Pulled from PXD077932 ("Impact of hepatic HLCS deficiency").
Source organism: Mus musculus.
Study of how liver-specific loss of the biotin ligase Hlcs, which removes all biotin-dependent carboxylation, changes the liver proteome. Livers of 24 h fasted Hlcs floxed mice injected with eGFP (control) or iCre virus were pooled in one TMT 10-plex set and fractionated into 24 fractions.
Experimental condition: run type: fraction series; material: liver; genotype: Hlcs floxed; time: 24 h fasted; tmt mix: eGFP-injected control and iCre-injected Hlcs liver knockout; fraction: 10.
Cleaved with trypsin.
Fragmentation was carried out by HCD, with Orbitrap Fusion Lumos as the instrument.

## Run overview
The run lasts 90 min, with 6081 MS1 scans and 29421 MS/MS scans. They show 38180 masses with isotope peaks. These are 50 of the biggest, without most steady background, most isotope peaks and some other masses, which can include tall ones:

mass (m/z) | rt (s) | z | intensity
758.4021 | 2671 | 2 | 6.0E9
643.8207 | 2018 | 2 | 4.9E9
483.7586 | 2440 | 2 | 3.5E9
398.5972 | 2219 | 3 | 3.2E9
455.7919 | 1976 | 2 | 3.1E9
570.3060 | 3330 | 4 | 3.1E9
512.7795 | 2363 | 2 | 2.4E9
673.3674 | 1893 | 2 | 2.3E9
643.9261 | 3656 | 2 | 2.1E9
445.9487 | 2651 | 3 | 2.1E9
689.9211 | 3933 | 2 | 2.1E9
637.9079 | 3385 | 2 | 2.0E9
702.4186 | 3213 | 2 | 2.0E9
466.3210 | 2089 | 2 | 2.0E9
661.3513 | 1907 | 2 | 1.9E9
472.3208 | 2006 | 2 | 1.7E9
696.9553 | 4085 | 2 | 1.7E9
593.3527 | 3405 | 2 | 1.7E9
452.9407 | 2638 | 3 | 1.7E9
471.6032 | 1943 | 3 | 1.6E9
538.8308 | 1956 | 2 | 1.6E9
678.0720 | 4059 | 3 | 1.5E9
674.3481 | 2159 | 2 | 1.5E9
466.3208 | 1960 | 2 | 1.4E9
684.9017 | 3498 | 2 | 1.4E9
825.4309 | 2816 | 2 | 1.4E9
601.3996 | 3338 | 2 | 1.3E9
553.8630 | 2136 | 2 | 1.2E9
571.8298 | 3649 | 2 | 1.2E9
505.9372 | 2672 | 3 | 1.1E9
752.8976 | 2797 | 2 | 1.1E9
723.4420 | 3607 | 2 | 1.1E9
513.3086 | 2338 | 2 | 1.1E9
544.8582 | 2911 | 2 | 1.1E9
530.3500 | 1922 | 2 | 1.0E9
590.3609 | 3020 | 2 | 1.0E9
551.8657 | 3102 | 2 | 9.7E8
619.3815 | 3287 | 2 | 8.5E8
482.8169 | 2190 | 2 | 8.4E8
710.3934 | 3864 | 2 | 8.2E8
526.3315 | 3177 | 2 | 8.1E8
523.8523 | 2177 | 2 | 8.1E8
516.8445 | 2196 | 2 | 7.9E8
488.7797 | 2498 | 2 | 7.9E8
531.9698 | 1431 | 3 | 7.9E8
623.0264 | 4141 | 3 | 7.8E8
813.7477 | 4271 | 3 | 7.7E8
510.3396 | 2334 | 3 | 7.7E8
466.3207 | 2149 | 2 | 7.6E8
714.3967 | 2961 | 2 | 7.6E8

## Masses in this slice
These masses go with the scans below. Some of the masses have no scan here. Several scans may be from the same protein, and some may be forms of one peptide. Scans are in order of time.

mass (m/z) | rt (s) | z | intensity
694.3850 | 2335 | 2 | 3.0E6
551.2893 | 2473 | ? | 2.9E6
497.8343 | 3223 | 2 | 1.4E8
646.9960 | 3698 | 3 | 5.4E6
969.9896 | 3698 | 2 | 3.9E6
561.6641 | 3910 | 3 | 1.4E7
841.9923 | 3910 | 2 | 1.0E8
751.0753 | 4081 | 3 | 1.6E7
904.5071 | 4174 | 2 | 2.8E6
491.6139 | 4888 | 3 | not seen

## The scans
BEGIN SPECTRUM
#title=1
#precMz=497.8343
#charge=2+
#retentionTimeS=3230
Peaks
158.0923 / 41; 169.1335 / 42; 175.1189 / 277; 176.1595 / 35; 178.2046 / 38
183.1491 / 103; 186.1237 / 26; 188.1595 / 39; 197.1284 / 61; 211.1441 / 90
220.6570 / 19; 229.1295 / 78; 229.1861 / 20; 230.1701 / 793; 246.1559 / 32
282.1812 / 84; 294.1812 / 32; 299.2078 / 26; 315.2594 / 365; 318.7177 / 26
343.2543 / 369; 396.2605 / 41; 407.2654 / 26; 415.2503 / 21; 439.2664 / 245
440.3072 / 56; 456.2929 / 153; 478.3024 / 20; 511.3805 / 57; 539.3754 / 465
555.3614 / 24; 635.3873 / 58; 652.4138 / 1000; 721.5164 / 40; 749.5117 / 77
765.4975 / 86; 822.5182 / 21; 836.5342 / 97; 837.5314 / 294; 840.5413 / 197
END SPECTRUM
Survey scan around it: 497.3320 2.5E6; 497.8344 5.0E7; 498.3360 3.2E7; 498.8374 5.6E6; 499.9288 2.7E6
Peptide: [TMT6plex]-IPVPIAR, very strong, 99%
Assignments: [(158.0923, "y1-NH3+"), (169.1335, "int(PV-CO)"), (175.1189, "y1+"), (183.1491, "int(PI-CO)"), (197.1284, "int(PV)"), (211.1441, "int(PI)"), (229.1295, "y2-NH3+"), (230.1701, "intact tag"), (246.1559, "y2+"), (282.1812, "int(PIA)"), (294.1812, "int(PVP)"), (315.2594, "a1+"), (343.2543, "b1+"), (407.2654, "int(PVPI)"), (439.2664, "y4-NH3+"), (440.3072, "b2+"), (456.2929, "y4+"), (478.3024, "int(PVPIA)"), (511.3805, "a3+"), (539.3754, "b3+"), (555.3614, "y5+"), (635.3873, "y6-NH3+"), (652.4138, "y6+"), (721.5164, "a5+"), (749.5117, "b5+")]

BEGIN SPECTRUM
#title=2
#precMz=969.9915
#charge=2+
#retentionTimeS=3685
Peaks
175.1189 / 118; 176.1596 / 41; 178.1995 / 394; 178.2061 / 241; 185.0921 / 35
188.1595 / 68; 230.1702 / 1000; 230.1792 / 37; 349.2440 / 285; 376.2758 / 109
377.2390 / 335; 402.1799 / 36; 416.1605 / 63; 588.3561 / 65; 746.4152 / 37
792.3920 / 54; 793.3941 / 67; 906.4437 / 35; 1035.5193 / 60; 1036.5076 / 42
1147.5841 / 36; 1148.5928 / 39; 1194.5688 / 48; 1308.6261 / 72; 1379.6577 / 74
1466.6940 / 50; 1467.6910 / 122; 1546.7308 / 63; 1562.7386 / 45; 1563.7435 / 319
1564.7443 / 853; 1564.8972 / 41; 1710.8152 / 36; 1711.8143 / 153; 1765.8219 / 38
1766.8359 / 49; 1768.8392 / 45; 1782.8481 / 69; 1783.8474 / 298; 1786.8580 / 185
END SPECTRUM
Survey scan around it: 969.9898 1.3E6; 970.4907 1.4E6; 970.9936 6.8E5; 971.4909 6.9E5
Peptide: [TMT6plex]-FPSAC[Carbamidomethyl]LQC[Carbamidomethyl]LSGSNIR, strong, 90%
Assignments: [(175.1189, "y1+"), (230.1702, "intact tag"), (349.2440, "a1+"), (377.2390, "b1+"), (746.4152, "y7+"), (792.3920, "b5+"), (906.4437, "y8+"), (1147.5841, "y10+"), (1148.5928, "y10+ isotope"), (1562.7386, "y14+")]

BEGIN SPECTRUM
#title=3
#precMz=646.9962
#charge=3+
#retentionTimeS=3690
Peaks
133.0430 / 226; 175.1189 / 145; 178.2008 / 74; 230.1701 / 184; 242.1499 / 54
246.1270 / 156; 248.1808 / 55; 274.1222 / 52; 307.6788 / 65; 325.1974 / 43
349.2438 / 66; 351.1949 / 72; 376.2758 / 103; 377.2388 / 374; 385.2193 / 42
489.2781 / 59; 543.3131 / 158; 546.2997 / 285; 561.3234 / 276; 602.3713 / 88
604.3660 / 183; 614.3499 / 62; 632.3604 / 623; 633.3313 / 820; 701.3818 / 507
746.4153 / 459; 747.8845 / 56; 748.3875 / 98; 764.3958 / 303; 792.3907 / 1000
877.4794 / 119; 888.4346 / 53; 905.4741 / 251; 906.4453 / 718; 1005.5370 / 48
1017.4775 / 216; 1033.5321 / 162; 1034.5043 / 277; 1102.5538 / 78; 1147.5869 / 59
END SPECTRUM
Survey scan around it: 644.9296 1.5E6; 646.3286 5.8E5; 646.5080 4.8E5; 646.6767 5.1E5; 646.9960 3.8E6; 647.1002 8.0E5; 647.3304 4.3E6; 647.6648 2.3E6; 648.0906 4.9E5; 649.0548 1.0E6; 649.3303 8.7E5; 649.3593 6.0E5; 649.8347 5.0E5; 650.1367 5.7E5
Same neutral mass as scan 2, at another charge and at about the same time. Recurring here: that scan's b1+, b5+, y1+, y7+, y8+ and y10+.
Peptide: [TMT6plex]-FPSAC[Carbamidomethyl]LQC[Carbamidomethyl]LSGSNIR, very strong, 99%
Assignments: [(133.0430, "immonium C(cam)"), (175.1189, "y1+"), (230.1701, "intact tag"), (242.1499, "int(LQ)"), (246.1270, "int(C[Carbamidomethyl]L-CO)"), (274.1222, "int(C[Carbamidomethyl]L)"), (349.2438, "a1+"), (377.2388, "b1+"), (385.2193, "y3-NH3+"), (489.2781, "y4+"), (543.3131, "b3-H2O+"), (546.2997, "y5+"), (561.3234, "b3+"), (604.3660, "a4+"), (614.3499, "b4-H2O+"), (632.3604, "b4+"), (633.3313, "y6+"), (746.4153, "y7+"), (764.3958, "a5+"), (792.3907, "b5+"), (877.4794, "a6+"), (888.4346, "y8-H2O+"), (905.4741, "b6+"), (906.4453, "y8+"), (1005.5370, "a7+"), (1017.4775, "y9-NH3+"), (1033.5321, "b7+"), (1034.5043, "y9+"), (1147.5869, "y10+")]

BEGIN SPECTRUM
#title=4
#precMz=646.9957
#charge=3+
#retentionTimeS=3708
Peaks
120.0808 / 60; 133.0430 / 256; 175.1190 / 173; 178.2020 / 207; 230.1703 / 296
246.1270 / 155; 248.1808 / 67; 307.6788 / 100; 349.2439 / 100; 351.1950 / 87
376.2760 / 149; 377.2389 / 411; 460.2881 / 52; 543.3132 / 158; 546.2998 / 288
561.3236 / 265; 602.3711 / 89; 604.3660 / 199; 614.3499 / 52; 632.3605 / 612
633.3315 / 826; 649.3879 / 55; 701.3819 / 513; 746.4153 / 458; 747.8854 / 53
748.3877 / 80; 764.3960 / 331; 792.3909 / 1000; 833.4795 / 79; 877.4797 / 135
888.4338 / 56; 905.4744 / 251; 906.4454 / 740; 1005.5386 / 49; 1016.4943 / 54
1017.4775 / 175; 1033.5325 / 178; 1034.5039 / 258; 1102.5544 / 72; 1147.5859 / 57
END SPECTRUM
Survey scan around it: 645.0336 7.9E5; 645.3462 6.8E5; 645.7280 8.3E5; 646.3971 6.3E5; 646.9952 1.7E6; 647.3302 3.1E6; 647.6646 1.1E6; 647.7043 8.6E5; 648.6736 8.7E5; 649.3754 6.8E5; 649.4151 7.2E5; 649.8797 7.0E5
Same precursor as scan 3 and at about the same time. Shared peaks include that scan's b7+, y1+, y5+, y6+, y7+, y8+, y9+ and y10+.
Peptide: [TMT6plex]-FPSAC[Carbamidomethyl]LQC[Carbamidomethyl]LSGSNIR, very strong, 99%
Assignments: [(120.0808, "immonium F"), (133.0430, "immonium C(cam)"), (175.1190, "y1+"), (230.1703, "intact tag"), (349.2439, "a1+"), (377.2389, "b1+"), (543.3132, "b3-H2O+"), (546.2998, "y5+"), (561.3236, "b3+"), (604.3660, "a4+"), (614.3499, "b4-H2O+"), (632.3605, "b4+"), (633.3315, "y6+"), (746.4153, "y7+"), (764.3960, "a5+"), (792.3909, "b5+"), (877.4797, "a6+"), (888.4338, "y8-H2O+"), (905.4744, "b6+"), (906.4454, "y8+"), (1005.5386, "a7+"), (1017.4775, "y9-NH3+"), (1033.5325, "b7+"), (1034.5039, "y9+"), (1147.5859, "y10+")]

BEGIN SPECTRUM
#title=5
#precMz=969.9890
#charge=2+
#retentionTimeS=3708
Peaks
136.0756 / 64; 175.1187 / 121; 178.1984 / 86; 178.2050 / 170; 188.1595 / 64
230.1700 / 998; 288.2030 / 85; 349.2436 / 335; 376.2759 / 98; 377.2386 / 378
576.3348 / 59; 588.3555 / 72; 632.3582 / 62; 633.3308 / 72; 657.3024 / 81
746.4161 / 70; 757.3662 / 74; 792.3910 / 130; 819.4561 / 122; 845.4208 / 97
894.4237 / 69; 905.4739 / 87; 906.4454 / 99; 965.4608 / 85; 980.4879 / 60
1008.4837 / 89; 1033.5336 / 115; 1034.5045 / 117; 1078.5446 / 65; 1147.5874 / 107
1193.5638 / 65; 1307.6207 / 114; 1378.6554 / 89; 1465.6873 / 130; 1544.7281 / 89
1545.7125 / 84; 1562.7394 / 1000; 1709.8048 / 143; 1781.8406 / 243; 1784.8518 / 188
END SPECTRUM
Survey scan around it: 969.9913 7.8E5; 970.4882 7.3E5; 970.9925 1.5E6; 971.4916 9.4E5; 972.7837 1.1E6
The same neutral mass as scan 4, at another charge and at about the same time. The peaks in common include that scan's b6+, b7+, y1+, y6+, y7+, y8+, y9+ and y10+.
Peptide: [TMT6plex]-FPSAC[Carbamidomethyl]LQC[Carbamidomethyl]LSGSNIR, very strong, 99%
Assignments: [(175.1187, "y1+"), (230.1700, "intact tag"), (288.2030, "y2+"), (349.2436, "a1+"), (377.2386, "b1+"), (632.3582, "b4+"), (633.3308, "y6+"), (657.3024, "int(PSAC[Carbamidomethyl]LQ)"), (746.4161, "y7+"), (792.3910, "b5+"), (905.4739, "b6+"), (906.4454, "y8+"), (1033.5336, "b7+"), (1034.5045, "y9+"), (1147.5874, "y10+"), (1193.5638, "b8+"), (1307.6207, "y11+"), (1378.6554, "y12+"), (1465.6873, "y13+"), (1544.7281, "y14-H2O+"), (1545.7125, "y14-NH3+"), (1562.7394, "y14+")]

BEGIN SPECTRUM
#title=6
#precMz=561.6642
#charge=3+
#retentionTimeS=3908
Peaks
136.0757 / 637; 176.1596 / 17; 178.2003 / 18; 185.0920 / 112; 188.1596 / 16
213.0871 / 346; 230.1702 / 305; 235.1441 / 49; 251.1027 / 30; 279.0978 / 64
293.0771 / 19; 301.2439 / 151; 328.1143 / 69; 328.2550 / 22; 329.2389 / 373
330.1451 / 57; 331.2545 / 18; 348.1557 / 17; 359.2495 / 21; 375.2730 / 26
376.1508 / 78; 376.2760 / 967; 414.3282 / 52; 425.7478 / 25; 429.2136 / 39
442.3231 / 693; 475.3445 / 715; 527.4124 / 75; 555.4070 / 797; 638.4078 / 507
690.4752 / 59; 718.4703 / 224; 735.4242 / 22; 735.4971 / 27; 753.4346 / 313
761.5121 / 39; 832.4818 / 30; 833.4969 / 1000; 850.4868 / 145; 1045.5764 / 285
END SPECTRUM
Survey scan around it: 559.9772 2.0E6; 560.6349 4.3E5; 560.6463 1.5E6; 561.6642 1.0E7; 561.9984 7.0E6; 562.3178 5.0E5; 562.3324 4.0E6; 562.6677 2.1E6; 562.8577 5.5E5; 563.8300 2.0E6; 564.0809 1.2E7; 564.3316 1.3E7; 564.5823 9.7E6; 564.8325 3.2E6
Peptide: [TMT6plex]-VLLYDPDYVK[TMT6plex], very strong, 99%
Assignments: [(136.0757, "immonium Y"), (185.0920, "int(DP-CO)"), (213.0871, "int(DP)"), (230.1702, "intact tag"), (251.1027, "int(YD-CO)"), (279.0978, "int(YD)"), (301.2439, "a1+"), (328.1143, "int(DPD)"), (329.2389, "b1+"), (359.2495, "y1-NH3+"), (376.1508, "int(YDP)"), (376.2760, "y1+"), (414.3282, "a2+"), (425.7478, "y5++"), (442.3231, "b2+"), (475.3445, "y2+"), (527.4124, "a3+"), (555.4070, "b3+"), (638.4078, "y3+"), (690.4752, "a4+"), (718.4703, "b4+"), (735.4242, "y4-H2O+"), (753.4346, "y4+"), (832.4818, "y5-H2O+"), (833.4969, "b5+"), (850.4868, "y5+"), (1045.5764, "b7+")]

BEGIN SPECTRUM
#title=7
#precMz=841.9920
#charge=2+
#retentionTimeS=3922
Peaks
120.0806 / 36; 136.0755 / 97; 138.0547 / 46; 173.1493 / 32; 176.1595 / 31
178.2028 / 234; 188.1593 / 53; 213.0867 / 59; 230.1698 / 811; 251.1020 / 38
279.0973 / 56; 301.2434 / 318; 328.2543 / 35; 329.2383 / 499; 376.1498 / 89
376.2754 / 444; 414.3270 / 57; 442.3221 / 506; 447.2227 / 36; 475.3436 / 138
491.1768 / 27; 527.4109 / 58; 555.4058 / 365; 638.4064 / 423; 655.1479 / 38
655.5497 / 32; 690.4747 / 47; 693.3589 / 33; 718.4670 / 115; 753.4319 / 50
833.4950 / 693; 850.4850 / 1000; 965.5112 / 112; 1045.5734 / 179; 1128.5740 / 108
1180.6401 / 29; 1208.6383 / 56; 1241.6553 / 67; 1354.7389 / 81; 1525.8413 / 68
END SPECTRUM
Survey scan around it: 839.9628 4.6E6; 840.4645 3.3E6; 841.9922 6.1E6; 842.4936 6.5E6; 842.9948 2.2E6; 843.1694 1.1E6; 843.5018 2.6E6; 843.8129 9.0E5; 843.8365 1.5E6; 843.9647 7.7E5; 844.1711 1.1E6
Same neutral mass as scan 6, at another charge and at about the same time. Recurring here: scan 6's b4+, b5+, b7+, y1+, y2+, y3+, y4+ and y5+.
Peptide: [TMT6plex]-VLLYDPDYVK[TMT6plex], very strong, 99%
Assignments: [(136.0755, "immonium Y"), (213.0867, "int(DP)"), (230.1698, "intact tag"), (251.1020, "int(YD-CO)"), (279.0973, "int(YD)"), (301.2434, "a1+"), (329.2383, "b1+"), (376.1498, "int(YDP)"), (376.2754, "y1+"), (414.3270, "a2+"), (442.3221, "b2+"), (475.3436, "y2+"), (491.1768, "int(YDPD)"), (527.4109, "a3+"), (555.4058, "b3+"), (638.4064, "y3+"), (690.4747, "a4+"), (718.4670, "b4+"), (753.4319, "y4+"), (833.4950, "b5+"), (850.4850, "y5+"), (965.5112, "y6+"), (1045.5734, "b7+"), (1128.5740, "y7+"), (1180.6401, "a8+"), (1208.6383, "b8+"), (1241.6553, "y8+"), (1354.7389, "y9+")]

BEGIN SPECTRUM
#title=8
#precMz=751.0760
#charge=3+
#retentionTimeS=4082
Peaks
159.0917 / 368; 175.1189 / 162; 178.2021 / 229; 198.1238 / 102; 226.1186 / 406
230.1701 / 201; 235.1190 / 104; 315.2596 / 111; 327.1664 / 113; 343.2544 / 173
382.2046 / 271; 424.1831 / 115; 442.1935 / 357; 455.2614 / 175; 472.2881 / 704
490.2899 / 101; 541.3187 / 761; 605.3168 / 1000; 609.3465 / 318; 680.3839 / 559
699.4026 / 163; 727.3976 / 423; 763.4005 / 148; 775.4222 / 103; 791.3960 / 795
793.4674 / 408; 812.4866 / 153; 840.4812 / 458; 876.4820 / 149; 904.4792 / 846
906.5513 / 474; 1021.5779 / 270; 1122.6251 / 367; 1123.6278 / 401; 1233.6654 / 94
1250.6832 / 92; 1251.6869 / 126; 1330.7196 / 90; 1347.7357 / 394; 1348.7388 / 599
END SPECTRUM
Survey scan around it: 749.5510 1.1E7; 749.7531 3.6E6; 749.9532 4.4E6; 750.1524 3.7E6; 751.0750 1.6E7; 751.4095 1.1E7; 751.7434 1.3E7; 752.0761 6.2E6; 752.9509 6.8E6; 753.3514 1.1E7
Peptide: [TMT6plex]-IM[Oxidation]DWLPQTDLLAHPSIR, very strong, 99%
Assignments: [(159.0917, "immonium W"), (175.1189, "y1+"), (198.1238, "int(PQ-CO)"), (226.1186, "int(PQ)"), (230.1701, "intact tag"), (235.1190, "int(HP)"), (315.2596, "a1+"), (327.1664, "int(PQT)"), (343.2544, "b1+"), (442.1935, "int(PQTD)"), (455.2614, "y4-NH3+"), (472.2881, "y4+"), (490.2899, "b2+"), (541.3187, "b3-CH4SO+"), (605.3168, "b3+"), (609.3465, "y5+"), (680.3839, "y6+"), (727.3976, "b4-CH4SO+"), (763.4005, "a4+"), (791.3960, "b4+"), (793.4674, "y7+"), (840.4812, "b5-CH4SO+"), (876.4820, "a5+"), (904.4792, "b5+"), (906.5513, "y8+"), (1021.5779, "y9+"), (1122.6251, "y10+"), (1123.6278, "y10+ isotope"), (1233.6654, "y11-NH3+"), (1250.6832, "y11+"), (1251.6869, "y11+ isotope"), (1330.7196, "y12-NH3+"), (1347.7357, "y12+"), (1348.7388, "y12+ isotope")]

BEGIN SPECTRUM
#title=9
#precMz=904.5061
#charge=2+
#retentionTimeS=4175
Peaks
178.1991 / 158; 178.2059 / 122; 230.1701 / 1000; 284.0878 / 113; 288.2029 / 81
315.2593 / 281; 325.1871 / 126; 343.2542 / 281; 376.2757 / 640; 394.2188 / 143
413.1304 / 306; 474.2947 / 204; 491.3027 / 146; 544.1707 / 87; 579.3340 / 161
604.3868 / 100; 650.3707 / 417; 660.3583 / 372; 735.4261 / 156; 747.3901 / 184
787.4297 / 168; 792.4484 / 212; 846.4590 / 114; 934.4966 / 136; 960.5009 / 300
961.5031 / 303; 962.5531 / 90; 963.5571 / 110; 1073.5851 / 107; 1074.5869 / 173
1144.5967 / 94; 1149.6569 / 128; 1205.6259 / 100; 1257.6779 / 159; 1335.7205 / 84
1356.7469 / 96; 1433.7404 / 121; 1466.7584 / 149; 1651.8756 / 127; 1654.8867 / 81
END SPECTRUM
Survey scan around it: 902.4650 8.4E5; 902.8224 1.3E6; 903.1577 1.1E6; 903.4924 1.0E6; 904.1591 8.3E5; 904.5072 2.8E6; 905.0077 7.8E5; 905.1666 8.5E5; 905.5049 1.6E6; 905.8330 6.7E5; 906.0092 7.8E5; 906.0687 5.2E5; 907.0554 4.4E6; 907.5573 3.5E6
Peptide: [TMT6plex]-IMADSVNIMLDK[TMT6plex], very strong, 99%
Assignments: [(230.1701, "intact tag"), (315.2593, "a1+"), (343.2542, "b1+"), (376.2757, "y1+"), (474.2947, "b2+"), (491.3027, "y2+"), (604.3868, "y3+"), (660.3583, "b4+"), (735.4261, "y4+"), (747.3901, "b5+"), (846.4590, "b6+"), (960.5009, "b7+"), (961.5031, "b7+ isotope"), (962.5531, "y6+"), (1073.5851, "b8+")]
Looks chimeric with: [TMT6plex]-SVYAHFPINVVIQENGSLVEIR, 3+, precursor 905.17. Ions: y2+ 288.2029, b3+ 579.3340, b4+ 650.3707, b5+ 787.4297, b6+ 934.4966, y10+ 1144.5967, y11+ 1257.6779, y12+ 1356.7469

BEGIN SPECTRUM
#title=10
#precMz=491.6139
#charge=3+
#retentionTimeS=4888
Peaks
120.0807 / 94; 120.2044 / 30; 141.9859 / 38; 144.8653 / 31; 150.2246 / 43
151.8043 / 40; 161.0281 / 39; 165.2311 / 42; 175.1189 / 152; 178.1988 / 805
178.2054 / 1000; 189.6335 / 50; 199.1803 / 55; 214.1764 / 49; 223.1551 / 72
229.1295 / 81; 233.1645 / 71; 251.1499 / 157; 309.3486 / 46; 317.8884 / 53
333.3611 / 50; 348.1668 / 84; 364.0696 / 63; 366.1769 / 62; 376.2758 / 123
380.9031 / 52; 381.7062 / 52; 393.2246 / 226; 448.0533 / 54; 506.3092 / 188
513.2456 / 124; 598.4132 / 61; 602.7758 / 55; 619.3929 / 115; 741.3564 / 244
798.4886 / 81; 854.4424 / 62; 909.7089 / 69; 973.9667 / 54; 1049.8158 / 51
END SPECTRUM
Peptide: HLDFLDILLFAR, very strong, 99%
Assignments: [(120.0807, "immonium F"), (175.1189, "y1+"), (223.1551, "a2+"), (229.1295, "y2-NH3+"), (251.1499, "b2+"), (348.1668, "b3-H2O+"), (366.1769, "b3+"), (393.2246, "y3+"), (506.3092, "y4+"), (513.2456, "b4+"), (619.3929, "y5+"), (741.3564, "b6+"), (854.4424, "b7+")]

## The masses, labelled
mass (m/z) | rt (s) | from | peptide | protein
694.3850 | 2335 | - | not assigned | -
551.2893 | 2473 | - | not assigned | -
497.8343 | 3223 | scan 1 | [TMT6plex]-IPVPIAR | Cyp4a14
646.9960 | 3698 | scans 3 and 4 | [TMT6plex]-FPSAC[Carbamidomethyl]LQC[Carbamidomethyl]LSGSNIR | Cyp4a14
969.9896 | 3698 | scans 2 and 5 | [TMT6plex]-FPSAC[Carbamidomethyl]LQC[Carbamidomethyl]LSGSNIR | Cyp4a14
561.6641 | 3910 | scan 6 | [TMT6plex]-VLLYDPDYVK[TMT6plex] | Cyp4a14
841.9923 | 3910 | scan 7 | [TMT6plex]-VLLYDPDYVK[TMT6plex] | Cyp4a14
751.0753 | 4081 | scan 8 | [TMT6plex]-IM[Oxidation]DWLPQTDLLAHPSIR | Ugt3a2
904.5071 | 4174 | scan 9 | [TMT6plex]-IMADSVNIMLDK[TMT6plex] | Cyp4a14
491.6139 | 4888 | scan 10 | HLDFLDILLFAR | Cyp4a14

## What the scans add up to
- Scans 1, 2, 3, 4, 5, 6, 7, 9 and 10: 5 peptides of Cytochrome P450 4A14 (Cyp4a14, O35728). These scans cover residues 79-103, 158-169, 285-296 and 484-490 of its 507 residues.